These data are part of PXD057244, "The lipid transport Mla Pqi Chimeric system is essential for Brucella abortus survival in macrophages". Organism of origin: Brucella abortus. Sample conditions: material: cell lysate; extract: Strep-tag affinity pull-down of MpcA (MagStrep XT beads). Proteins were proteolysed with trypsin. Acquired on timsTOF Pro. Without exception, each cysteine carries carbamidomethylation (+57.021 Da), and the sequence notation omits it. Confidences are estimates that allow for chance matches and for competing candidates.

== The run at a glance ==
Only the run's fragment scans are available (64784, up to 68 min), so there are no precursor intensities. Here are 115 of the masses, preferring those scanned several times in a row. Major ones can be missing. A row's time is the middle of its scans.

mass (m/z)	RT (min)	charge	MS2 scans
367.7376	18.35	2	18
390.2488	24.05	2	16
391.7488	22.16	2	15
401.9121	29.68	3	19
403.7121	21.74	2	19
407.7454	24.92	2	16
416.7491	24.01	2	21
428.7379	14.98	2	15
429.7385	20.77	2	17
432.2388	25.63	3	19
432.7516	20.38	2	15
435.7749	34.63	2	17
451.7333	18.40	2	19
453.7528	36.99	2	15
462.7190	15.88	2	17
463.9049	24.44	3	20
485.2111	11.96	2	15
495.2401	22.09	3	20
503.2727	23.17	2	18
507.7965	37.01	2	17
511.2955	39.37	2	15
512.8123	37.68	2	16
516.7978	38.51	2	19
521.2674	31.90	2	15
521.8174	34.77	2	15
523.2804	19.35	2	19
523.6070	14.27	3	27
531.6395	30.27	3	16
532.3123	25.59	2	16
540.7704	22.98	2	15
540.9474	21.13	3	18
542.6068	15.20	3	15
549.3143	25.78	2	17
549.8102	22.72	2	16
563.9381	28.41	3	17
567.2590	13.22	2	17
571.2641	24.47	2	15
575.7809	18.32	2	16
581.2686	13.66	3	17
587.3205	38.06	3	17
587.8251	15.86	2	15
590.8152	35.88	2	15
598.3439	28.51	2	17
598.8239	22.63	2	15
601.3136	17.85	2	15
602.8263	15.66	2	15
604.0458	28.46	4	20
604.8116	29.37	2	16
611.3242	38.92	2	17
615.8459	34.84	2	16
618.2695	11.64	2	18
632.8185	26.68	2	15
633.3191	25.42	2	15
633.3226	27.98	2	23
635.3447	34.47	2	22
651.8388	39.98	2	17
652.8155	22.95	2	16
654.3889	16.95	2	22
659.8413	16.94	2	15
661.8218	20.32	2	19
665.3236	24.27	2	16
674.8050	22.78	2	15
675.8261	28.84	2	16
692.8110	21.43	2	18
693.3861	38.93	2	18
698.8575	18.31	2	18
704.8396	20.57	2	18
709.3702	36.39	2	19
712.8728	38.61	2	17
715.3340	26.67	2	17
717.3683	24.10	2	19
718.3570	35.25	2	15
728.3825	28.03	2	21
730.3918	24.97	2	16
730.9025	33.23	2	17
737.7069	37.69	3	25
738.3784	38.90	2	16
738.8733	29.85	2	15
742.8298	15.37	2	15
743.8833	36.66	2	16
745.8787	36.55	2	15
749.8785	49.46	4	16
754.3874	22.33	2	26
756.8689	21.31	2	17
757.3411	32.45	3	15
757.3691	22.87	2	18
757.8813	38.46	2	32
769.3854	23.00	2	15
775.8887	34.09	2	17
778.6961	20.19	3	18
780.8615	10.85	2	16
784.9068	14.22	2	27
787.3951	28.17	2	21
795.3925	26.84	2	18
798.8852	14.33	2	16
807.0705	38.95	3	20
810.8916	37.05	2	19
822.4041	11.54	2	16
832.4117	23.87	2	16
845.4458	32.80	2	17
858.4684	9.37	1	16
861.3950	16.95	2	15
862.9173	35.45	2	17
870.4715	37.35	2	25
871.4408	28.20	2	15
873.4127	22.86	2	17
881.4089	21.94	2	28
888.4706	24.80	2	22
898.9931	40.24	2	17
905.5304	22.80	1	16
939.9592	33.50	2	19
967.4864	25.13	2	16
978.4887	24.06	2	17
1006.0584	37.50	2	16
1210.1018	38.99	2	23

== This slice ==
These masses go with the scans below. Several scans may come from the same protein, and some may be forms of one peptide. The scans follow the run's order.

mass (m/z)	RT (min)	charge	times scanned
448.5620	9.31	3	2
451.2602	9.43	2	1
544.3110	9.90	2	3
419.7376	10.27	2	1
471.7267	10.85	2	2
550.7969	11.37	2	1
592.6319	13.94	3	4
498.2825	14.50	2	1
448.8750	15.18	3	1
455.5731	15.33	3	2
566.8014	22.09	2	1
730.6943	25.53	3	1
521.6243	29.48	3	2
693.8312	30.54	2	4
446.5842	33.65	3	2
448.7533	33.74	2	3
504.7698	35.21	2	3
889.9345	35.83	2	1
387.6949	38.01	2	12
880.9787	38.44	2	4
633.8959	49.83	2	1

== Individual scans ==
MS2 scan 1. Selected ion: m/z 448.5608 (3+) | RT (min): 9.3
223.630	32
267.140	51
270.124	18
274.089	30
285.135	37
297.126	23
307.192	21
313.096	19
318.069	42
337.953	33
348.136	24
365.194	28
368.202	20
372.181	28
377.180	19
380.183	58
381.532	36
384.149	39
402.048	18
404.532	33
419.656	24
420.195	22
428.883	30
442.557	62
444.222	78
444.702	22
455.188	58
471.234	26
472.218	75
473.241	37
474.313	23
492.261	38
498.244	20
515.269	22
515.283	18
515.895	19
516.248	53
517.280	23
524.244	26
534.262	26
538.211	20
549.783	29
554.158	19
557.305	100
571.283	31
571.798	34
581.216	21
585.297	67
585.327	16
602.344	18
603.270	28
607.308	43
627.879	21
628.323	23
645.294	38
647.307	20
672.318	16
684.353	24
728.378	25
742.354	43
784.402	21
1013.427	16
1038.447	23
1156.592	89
Ions assigned: y(3)++ +DRR at 223.630 | y(4)++ +S at 267.140 | b(4) at 472.218 | b(5) +I at 585.297 | y(4)-H2O at 515.269 | y(4)-NH3 at 516.248 | y(5)-NH3 at 645.294 | y(6)-NH3 at 742.354 | b(4)-NH3 at 455.188 | a(4) at 444.222 | a(5) at 557.305 | precursor-H2O+++ at 442.557
Plausible peptides:
  ADREIPESDRR, probable
Protein: CTP synthase (pyrG, Q57D05)

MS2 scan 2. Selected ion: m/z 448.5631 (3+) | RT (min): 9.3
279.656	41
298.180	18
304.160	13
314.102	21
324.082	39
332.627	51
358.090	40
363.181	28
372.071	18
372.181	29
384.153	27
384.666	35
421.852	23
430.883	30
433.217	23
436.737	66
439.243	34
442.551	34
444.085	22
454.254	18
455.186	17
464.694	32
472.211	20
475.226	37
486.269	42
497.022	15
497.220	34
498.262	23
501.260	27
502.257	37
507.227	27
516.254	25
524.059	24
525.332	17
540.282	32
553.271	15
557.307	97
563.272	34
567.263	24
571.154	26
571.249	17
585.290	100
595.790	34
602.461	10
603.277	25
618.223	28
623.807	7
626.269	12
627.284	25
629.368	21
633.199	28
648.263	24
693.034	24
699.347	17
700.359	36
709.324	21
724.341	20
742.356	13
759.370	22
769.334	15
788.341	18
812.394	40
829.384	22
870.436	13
Ions assigned: y(6) at 759.370 | y(7)++ +I at 436.737 | y(8)++ +E at 501.260 | b(4) at 472.211 | b(5) +I at 585.290 | b(9)++ at 507.227 | y(4)-NH3 at 516.254 | y(6)-NH3 at 742.356 | b(4)-NH3 at 455.186 | precursor-H2O+++ at 442.551
Plausible peptides:
  ADREIPESDRR, probable
Protein: CTP synthase (pyrG, Q57D05)

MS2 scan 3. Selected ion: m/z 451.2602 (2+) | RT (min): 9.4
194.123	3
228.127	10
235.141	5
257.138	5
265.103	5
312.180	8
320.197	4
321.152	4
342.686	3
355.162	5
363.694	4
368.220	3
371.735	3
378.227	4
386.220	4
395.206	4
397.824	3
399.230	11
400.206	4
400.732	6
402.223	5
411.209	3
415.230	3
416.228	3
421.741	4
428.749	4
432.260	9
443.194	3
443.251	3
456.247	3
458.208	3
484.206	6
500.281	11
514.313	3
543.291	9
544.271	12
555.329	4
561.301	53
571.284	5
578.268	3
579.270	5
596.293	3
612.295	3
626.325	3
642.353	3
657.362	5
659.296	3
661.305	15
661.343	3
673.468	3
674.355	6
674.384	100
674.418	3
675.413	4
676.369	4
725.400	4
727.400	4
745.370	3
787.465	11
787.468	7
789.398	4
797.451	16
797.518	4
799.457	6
Ions assigned: y(3) +KER at 432.260 | y(4) +E at 561.301 | y(5) +I at 674.384 | y(6) +I at 787.468 | b(6) at 727.400 | y(3)-NH3 at 415.230 | y(4)-H2O at 543.291 | y(4)-NH3 at 544.271 | y(5)-NH3 at 657.362
Plausible peptides:
  NIIEKER, probable
Protein: CTP synthase (pyrG, Q57D05)

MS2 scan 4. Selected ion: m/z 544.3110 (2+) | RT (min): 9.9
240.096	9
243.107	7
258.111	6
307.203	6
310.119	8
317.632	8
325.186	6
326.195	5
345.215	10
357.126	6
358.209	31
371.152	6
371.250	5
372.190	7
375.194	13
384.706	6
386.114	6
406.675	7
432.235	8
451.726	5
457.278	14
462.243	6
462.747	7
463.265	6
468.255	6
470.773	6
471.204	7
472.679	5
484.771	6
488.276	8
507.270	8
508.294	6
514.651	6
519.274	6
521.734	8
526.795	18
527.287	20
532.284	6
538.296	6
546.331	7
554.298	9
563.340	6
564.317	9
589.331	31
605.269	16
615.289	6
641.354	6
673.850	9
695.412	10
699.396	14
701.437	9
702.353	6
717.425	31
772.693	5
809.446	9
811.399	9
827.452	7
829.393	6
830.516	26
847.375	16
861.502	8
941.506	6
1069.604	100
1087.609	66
Ions assigned: y(3) +NNK at 375.194 | y(4) +L at 488.276 | y(5) +T at 589.331 | y(6) +K at 717.425 | y(7) +I at 830.516 | b(2) +EQ at 258.111 | b(7) at 827.452 | b(8) +N at 941.506 | y(8)-H2O++ at 470.773 | b(2)-H2O at 240.096 | b(6)-H2O at 695.412 | b(7)-H2O at 809.446 | b(8)-H2O++ at 462.243 | b(8)-NH3++ at 462.747 | precursor at 1087.609 | int(KTLN) at 457.278
Plausible peptides:
  EQIKTLNNK, secure
Protein: Keratin, type II cytoskeletal 2 epidermal (KRT2, P35908, Homo sapiens) (or a close relative), a common contaminant

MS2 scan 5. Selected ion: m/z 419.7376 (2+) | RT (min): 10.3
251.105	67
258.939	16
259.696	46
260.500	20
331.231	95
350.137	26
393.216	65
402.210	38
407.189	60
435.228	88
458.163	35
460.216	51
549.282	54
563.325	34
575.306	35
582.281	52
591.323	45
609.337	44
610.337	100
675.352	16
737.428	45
Ions assigned: no ion series assigned
Plausible peptides: no reliable match

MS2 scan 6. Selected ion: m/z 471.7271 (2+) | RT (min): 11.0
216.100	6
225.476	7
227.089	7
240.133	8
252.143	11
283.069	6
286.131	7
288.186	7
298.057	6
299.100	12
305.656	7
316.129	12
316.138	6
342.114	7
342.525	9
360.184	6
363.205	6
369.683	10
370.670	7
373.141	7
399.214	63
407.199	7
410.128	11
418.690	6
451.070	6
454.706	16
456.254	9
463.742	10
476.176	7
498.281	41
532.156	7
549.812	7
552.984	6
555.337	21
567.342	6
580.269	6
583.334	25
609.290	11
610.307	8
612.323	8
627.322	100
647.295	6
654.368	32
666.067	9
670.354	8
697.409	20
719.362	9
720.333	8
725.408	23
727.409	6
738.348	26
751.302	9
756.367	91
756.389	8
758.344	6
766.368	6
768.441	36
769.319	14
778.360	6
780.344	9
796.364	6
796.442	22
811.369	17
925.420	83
Ions assigned: y(3) +SHR at 399.214 | y(4) +V at 498.281 | y(5) +E at 627.322 | y(6) +E at 756.367 | b(2) +WE at 316.129 | y(5)-NH3++ at 305.656 | y(6)-H2O at 738.348 | y(6)-H2O++ at 369.683
Plausible peptides:
  WEEVSHR, secure
Protein: CTP synthase (pyrG, Q57D05)
Further peaks fit a co-eluting peptide: RGNAAIAAAQ, charge 2, m/z 471.76; its peaks: b(6) at 583.334 | b(7) at 654.368 | b(8) at 725.408 | b(9) at 796.442

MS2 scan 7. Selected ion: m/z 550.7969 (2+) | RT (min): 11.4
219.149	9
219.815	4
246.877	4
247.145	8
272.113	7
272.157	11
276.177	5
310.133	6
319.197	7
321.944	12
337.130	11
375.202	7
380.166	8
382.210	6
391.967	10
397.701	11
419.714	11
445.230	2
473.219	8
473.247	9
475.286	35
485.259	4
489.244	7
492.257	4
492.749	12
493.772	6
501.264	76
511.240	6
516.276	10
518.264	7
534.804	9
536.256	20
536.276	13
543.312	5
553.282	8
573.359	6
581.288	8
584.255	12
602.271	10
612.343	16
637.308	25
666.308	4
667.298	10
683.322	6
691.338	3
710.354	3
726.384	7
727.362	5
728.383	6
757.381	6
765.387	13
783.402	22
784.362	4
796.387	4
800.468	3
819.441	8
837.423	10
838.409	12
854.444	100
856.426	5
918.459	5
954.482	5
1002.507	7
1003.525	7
Ions assigned: no ion series assigned
Plausible peptides: no peptide assigned

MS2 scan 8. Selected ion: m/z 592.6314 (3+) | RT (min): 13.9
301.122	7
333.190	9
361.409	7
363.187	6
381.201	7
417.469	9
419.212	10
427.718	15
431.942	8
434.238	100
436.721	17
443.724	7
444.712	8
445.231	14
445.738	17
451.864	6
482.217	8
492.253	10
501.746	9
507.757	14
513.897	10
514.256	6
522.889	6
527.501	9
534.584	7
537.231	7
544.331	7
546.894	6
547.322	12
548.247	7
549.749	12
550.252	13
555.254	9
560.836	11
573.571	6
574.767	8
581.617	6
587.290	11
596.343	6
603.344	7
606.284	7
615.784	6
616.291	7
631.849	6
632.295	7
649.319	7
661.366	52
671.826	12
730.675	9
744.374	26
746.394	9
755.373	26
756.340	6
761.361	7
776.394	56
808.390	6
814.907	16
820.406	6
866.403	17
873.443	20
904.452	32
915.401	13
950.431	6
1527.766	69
Ions assigned: y(3) +TGR at 333.190 | y(4) +T at 434.238 | y(5) +I at 547.322 | y(6) +N at 661.366 | y(7) +D at 776.394 | y(8) +Q at 904.452 | y(14) at 1527.766 | y(15)++ +T at 814.907 | b(7) at 744.374 | b(8)++ +Q at 436.721 | b(12)++ at 671.826 | y(8)-H2O++ at 443.724 | y(9)-H2O++ at 507.757 | y(12)-NH3++ at 649.319 | b(8)-H2O++ at 427.718 | b(10)-NH3++ at 549.749 | b(11)-H2O++ at 606.284 | b(10)-NH3++ M+1 at 550.252
Plausible peptides:
  FTGRPANQQDNITTGR, secure
Protein: CTP synthase (pyrG, Q57D05)

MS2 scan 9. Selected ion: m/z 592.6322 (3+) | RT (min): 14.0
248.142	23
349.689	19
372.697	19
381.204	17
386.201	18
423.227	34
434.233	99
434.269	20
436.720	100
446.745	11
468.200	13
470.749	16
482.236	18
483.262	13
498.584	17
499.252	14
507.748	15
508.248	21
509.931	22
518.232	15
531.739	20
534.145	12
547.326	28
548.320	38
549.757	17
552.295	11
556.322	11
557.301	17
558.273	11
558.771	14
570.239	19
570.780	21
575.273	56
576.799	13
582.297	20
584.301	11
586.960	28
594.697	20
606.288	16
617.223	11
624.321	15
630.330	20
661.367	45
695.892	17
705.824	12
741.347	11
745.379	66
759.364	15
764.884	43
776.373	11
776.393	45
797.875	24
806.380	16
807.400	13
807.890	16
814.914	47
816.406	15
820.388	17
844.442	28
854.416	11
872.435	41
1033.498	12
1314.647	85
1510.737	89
The same precursor as scan 8 and at about the same time. The peaks in common include scan 8's b(8)++, y(4), y(5), y(6), y(7) and y(15)++.
Ions assigned: y(4) at 434.233 | y(5) +I at 547.326 | y(6) +N at 661.367 | y(7) +D at 776.393 | y(12) at 1314.647 | y(14)+++ +GR at 509.931 | y(15)++ +T at 814.914 | b(6) at 630.330 | b(7)++ +N at 372.697 | b(8) +Q at 872.435 | b(8)++ at 436.720 | b(10)++ +QD at 558.273 | y(7)-NH3 at 759.364 | y(9)-H2O++ at 507.748 | y(9)-NH3++ at 508.248 | y(14)-NH3 at 1510.737 | y(15)-NH3++ at 806.380 | b(8)-H2O at 854.416 | b(10)-NH3++ at 549.757 | b(11)-H2O++ at 606.288 | a(8) at 844.442 | precursor-NH3+++ at 586.960 | b(10)++ M+1 at 558.771
Plausible peptides:
  FTGRPANQQDNITTGR, secure
Protein: CTP synthase (pyrG, Q57D05)

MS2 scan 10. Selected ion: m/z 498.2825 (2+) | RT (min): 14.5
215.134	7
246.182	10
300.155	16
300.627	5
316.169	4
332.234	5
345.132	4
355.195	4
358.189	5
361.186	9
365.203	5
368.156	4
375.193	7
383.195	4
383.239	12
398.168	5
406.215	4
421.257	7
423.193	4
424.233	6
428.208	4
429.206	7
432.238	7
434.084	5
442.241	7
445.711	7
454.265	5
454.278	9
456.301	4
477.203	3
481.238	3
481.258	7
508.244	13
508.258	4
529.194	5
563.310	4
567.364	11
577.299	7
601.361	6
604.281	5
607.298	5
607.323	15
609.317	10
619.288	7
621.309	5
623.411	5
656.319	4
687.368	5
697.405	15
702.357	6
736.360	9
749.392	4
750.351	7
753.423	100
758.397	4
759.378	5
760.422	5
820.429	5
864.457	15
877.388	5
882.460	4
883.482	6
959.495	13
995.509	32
Ions assigned: y(2) +VK at 246.182 | y(3) +H at 383.239 | y(4) +A at 454.278 | y(5) +I at 567.364 | y(7) +GE at 753.423 | y(8) +Q[Deamidated] at 882.460 | b(3) +LQ[Deamidated]G at 300.155 | b(4) +E at 429.206 | y(8)-H2O at 864.457 | int(IAHV) at 421.257
Plausible peptides:
  LQ[Deamidated]GEIAHVK, favoured
  LQGEIAHVK at M+1, outside chance
The extra dalton could be deamidation or an isotope peak.
Protein: Keratin, type II cytoskeletal 2 epidermal (KRT2, P35908, Homo sapiens) (or a close relative), a common contaminant

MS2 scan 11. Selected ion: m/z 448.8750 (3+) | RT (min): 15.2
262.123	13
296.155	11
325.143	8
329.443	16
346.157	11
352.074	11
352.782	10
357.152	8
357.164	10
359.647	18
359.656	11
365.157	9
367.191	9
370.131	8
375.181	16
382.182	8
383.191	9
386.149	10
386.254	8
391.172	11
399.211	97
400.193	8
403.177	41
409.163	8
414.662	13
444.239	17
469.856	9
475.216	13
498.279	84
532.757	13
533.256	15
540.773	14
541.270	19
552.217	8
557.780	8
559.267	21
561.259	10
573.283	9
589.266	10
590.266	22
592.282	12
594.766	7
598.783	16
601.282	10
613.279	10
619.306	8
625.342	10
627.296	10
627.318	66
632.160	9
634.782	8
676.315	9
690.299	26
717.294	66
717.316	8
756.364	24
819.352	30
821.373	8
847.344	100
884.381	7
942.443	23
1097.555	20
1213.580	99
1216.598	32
Compared with scan 6, this peptide measures about 402.16 Da heavier. The peaks in common include scan 6's y(3), y(4), y(5) and y(6).
Ions assigned: y(3) +SHR at 399.211 | y(4) +V at 498.279 | y(5) +E at 627.318 | y(6) +E at 756.364 | y(7) +W at 942.443 | y(9) +DR at 1213.580 | b(3) +MDR at 403.177 | b(5)++ +WE at 359.656 | b(6) +E at 847.344 | y(3)-NH3 at 382.182 | y(8)-H2O++ at 540.773 | y(8)-NH3++ at 541.270 | y(9)-NH3++ at 598.783 | b(3)-NH3 at 386.149 | a(3) at 375.181 | a(6) at 819.352
Plausible peptides:
  MDRWEEVSHR, secure
Protein: CTP synthase (pyrG, Q57D05)

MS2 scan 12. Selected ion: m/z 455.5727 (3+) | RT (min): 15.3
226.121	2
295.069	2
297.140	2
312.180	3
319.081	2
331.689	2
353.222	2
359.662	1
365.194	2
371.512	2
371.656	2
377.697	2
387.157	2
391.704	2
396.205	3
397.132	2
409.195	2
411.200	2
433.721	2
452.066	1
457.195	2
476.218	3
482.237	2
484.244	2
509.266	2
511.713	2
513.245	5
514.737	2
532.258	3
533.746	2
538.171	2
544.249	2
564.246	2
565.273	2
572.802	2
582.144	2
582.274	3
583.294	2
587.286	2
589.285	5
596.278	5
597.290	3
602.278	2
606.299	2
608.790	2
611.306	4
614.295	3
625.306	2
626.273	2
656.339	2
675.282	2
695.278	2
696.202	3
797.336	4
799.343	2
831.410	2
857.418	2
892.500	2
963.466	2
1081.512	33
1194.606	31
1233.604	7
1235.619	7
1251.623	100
Ions assigned: no ion series assigned
Plausible peptides: no confident match

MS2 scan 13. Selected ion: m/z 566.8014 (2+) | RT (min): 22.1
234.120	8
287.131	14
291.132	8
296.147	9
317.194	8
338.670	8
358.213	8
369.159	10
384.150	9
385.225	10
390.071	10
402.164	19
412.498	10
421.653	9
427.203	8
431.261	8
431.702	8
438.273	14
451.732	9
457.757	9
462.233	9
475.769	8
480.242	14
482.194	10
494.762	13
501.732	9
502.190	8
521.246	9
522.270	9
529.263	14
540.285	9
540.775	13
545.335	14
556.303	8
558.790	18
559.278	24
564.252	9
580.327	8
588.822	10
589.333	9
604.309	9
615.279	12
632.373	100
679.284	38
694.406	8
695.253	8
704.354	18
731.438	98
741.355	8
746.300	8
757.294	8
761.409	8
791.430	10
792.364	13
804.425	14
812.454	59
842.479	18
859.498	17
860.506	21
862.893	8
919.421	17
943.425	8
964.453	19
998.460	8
Ions assigned: y(5) at 545.335 | y(6) +S at 632.373 | y(7) +V at 731.438 | y(8) +Q at 859.498 | b(4) at 402.164 | y(8)-NH3 at 842.479 | b(4)-H2O at 384.150
Plausible peptides:
  DSAQVSSALVR, probable
Protein: Transcriptional regulator, IclR family (BruAb2_1022, Q576N5)

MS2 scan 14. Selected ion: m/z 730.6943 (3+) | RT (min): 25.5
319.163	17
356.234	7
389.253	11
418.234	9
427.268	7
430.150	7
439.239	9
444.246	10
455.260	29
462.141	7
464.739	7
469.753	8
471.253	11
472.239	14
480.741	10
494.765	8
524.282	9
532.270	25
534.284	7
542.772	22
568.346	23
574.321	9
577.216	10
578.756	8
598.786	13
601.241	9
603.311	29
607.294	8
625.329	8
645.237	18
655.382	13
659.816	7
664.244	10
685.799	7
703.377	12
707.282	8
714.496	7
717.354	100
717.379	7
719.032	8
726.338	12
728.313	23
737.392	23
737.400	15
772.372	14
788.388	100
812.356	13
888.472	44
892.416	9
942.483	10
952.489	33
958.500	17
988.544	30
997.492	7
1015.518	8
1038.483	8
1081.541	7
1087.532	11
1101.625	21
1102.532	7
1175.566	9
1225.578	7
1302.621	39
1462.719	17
Ions assigned: no ion series assigned
Plausible peptides: unassigned
A peptide near this m/z would explain some peaks: IAQAALSTDGSSEAVANANVDGK, charge 3, m/z 730.36; its peaks: y(3) at 319.163 | b(5) at 455.260 | y(5) at 532.270 | b(6) at 568.346 | y(6) at 603.311 | b(7) at 655.382 | y(7) at 717.354 | y(8) at 788.388 | y(10) at 958.500 | y(11) at 1087.532 | b(12) at 1102.532 | b(14) at 1302.621

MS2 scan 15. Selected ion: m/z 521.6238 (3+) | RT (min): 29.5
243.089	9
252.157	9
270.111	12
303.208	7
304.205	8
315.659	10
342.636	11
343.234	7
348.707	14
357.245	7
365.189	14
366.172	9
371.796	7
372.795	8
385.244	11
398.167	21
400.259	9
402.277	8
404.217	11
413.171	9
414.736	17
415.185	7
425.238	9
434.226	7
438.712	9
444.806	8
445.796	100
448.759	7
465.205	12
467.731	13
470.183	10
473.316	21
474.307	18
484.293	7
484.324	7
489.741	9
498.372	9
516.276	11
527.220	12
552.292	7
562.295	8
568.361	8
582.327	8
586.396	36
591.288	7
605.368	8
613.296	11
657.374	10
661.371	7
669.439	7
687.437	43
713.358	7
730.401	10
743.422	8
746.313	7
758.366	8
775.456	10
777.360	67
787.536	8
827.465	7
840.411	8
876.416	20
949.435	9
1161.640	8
Ions assigned: y(3) +VGK at 303.208 | y(4) +V at 402.277 | y(5) +A at 473.316 | y(6) +I at 586.396 | y(7) +T at 687.437 | b(3) +LHN at 365.189 | b(5) +PE at 591.288 | b(7) +GE at 777.360 | b(8) +V at 876.416 | b(8)++ at 438.712 | y(4)-NH3 at 385.244 | y(7)-H2O at 669.439 | b(6)-H2O++ at 315.659 | int(NPEG) at 398.167 | int(PEGE) at 413.171 | int(EGEV) at 415.185
Plausible peptides:
  LHNPEGEVTIAVVGK, secure
Protein: CTP synthase (pyrG, Q57D05)

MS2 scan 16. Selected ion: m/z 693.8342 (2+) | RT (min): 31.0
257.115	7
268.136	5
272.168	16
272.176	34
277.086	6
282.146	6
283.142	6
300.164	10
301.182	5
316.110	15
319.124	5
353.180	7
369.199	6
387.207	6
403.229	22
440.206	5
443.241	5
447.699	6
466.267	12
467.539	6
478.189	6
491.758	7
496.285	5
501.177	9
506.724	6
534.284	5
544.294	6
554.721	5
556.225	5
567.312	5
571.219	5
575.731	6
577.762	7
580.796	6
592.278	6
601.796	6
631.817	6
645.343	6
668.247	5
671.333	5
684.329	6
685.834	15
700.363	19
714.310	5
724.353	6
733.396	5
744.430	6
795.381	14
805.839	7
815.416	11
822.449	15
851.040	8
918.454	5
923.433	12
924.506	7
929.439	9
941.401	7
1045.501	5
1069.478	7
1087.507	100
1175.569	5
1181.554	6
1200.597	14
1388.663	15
Ions assigned: y(3) +LDR at 403.229 | y(6) +PAE at 700.363 | y(8) +DN at 929.439 | y(10) +SA at 1087.507 | y(11) +I at 1200.597 | b(3) +WIS at 387.207 | y(10)-H2O at 1069.478 | y(11)-NH3++ at 592.278 | b(3)-H2O at 369.199 | a(2) at 272.176 | int(NPA) at 283.142
Plausible peptides:
  WISADNPAELDR, secure
Protein: Peptide chain release factor 3 (prfC, Q576Q3)

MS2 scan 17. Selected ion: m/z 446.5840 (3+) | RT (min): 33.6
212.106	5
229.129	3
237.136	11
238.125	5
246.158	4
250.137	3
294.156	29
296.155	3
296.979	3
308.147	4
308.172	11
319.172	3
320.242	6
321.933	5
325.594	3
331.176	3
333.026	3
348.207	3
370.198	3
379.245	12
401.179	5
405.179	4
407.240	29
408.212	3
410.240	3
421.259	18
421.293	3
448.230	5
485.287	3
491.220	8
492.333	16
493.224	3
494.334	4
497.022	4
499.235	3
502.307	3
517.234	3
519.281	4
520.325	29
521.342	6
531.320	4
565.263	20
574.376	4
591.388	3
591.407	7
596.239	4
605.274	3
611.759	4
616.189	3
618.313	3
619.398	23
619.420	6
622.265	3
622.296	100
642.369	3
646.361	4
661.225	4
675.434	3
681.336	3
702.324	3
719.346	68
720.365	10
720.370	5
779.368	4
Ions assigned: y(6) at 622.296 | y(7) +P at 719.346 | b(2) +VH at 237.136 | b(3) +G at 294.156 | b(4) +I at 407.240 | b(5) +L at 520.325 | b(6) +V at 619.398 | y(4)-NH3 at 491.220 | y(6)-NH3 at 605.274 | y(7)-NH3 at 702.324 | b(5)-H2O at 502.307 | a(4) at 379.245 | a(5) at 492.333 | int(HGI) at 308.172 | int(HGIL) at 421.259
Plausible peptides:
  VHGILVPGGFGER, secure
Protein: CTP synthase (pyrG, Q57D05)

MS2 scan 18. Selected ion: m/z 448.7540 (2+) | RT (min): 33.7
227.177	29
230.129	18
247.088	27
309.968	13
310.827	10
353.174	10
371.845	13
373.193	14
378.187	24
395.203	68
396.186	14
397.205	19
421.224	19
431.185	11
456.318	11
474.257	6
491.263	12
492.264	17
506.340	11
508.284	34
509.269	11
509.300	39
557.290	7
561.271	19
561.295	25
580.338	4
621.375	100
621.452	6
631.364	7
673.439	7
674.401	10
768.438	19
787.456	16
Ions assigned: no ion series assigned
Plausible peptides: no peptide assigned

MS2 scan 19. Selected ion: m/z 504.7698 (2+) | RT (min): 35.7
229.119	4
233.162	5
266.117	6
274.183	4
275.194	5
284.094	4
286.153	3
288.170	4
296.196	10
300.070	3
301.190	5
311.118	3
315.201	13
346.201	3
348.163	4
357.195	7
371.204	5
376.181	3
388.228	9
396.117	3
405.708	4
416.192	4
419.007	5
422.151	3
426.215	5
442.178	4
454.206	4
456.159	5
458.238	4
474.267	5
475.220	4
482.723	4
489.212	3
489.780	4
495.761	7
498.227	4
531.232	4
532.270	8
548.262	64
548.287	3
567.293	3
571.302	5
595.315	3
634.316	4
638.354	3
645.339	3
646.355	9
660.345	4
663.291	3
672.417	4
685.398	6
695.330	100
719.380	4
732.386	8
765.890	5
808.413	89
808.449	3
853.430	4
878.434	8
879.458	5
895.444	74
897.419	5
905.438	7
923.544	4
Ions assigned: y(2) +VR at 274.183 | y(3) +N at 388.228 | y(4) +C at 548.262 | y(5) +F at 695.330 | y(5)++ at 348.163 | y(6) +L at 808.413 | y(7) +S at 895.444 | y(3)-NH3 at 371.204 | y(4)-NH3 at 531.232 | y(4)-NH3++ at 266.117 | y(7)-NH3 at 878.434 | b(3)-H2O at 296.196 | precursor-H2O++ at 495.761 | int(FCN) at 422.151
Plausible peptides:
  LSLFCNVR, secure
Protein: CTP synthase (pyrG, Q57D05)

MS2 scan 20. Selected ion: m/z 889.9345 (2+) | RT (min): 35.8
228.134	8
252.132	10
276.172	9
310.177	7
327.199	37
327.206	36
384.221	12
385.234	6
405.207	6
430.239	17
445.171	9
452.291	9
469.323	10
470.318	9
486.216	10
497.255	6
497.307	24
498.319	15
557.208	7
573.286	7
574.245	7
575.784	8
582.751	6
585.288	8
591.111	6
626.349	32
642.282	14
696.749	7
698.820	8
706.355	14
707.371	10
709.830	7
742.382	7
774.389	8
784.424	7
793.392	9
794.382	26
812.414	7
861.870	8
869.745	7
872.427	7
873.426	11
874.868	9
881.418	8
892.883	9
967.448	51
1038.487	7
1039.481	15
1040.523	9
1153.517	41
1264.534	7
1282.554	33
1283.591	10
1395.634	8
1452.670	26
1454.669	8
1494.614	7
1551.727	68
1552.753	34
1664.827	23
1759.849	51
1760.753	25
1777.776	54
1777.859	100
Ions assigned: y(2) +TR at 276.172 | y(4) +GP at 430.239 | y(6) +EF at 706.355 | y(7) +S at 793.392 | y(9) +SS at 967.448 | y(10) +A at 1038.487 | y(11) +D at 1153.517 | y(12) +E at 1282.554 | y(13) +I at 1395.634 | y(14) +G at 1452.670 | y(15) +V at 1551.727 | y(16) +L at 1664.827 | b(2) +NL at 228.134 | b(3) +V at 327.206 | b(4) +G at 384.221 | b(5) +I at 497.307 | b(6) +E at 626.349 | b(8) +DA at 812.414 | y(12)-H2O at 1264.534 | b(3)-NH3 at 310.177 | a(8) at 784.424 | precursor-NH3++ at 881.418
Plausible peptides:
  NLVGIEDASSSEFGPTR, secure
Protein: CTP synthase (pyrG, Q57D05)

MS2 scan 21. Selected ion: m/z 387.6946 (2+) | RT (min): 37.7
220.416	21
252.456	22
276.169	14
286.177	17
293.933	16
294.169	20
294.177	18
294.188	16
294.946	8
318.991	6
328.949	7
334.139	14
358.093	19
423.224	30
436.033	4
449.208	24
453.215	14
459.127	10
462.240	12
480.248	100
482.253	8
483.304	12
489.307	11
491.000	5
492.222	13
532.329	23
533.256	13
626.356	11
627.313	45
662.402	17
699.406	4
Ions assigned: no ion series assigned
Plausible peptides: unidentified

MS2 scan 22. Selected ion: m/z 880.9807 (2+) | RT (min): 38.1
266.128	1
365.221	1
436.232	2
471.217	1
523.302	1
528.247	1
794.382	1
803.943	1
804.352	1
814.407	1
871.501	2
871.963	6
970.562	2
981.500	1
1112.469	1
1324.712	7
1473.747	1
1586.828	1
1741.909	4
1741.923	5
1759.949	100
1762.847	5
Ions assigned: no ion series assigned
Plausible peptides: unknown

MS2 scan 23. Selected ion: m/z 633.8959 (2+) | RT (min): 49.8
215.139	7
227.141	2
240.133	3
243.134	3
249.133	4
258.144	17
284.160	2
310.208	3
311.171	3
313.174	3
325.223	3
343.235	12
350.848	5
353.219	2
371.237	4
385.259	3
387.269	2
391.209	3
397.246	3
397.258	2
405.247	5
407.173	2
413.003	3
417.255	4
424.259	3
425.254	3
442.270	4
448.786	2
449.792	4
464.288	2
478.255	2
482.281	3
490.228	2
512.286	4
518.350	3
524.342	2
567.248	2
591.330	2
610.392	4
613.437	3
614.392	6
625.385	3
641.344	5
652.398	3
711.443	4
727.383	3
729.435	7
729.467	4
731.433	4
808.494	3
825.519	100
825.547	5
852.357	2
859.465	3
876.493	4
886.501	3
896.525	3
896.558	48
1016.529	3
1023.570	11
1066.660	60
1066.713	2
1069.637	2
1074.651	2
Ions assigned: y(3) +LVR at 387.269 | y(5) +IL at 613.437 | y(7) +PD at 825.519 | y(8) +A at 896.558 | y(8)++ at 448.786 | y(10) +GI at 1066.660 | b(3) +SIG at 258.144 | b(5) +IA at 442.270 | y(6)-NH3 at 711.443 | y(7)-NH3 at 808.494 | b(3)-H2O at 240.133 | b(4)-H2O at 353.219 | b(5)-H2O at 424.259 | b(11)-H2O at 1074.651 | precursor-NH3++ at 625.385
Plausible peptides:
  SIGIAPDILLVR, secure
Protein: CTP synthase (pyrG, Q57D05)

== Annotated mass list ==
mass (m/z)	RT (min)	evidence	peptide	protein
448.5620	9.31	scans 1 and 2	ADREIPESDRR	pyrG
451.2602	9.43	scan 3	NIIEKER	pyrG
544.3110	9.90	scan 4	EQIKTLNNK	KRT2 of Homo sapiens (or a close relative), a contaminant
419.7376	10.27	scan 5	unlabelled	-
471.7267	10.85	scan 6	WEEVSHR	pyrG
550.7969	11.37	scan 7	unlabelled	-
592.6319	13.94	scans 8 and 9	FTGRPANQQDNITTGR	pyrG
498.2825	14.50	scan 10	LQ[Deamidated]GEIAHVK (uncertain)	KRT2 of Homo sapiens (or a close relative), a contaminant
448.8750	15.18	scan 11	MDRWEEVSHR	pyrG
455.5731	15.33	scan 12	unlabelled	-
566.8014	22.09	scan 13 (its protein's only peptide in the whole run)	DSAQVSSALVR	Transcriptional regulator, IclR family (Q576N5) (rests on one peptide)
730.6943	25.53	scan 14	unlabelled	-
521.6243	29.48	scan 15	LHNPEGEVTIAVVGK	pyrG
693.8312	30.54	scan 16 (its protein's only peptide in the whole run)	WISADNPAELDR	prfC (rests on one peptide)
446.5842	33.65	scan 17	VHGILVPGGFGER	pyrG
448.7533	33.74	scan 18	unlabelled	-
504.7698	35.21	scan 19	LSLFCNVR	pyrG
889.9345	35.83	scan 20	NLVGIEDASSSEFGPTR	pyrG
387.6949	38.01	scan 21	unlabelled	-
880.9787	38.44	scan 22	unlabelled	-
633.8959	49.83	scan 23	SIGIAPDILLVR	pyrG

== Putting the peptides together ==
- Scans 1, 2, 3, 6, 8, 9, 11, 15, 17, 19, 20 and 23: 10 peptides of CTP synthase (pyrG, Q57D05). These scans cover residues 78-93, 97-103, 199-221, 223-230, 273-297, 345-357 and 393-409 of its 542 residues.
- Scans 4 and 10: 2 peptides of Keratin, type II cytoskeletal 2 epidermal (KRT2, P35908, Homo sapiens), a common contaminant. These scans cover residues 180-188 and 406-414 of its 639 residues.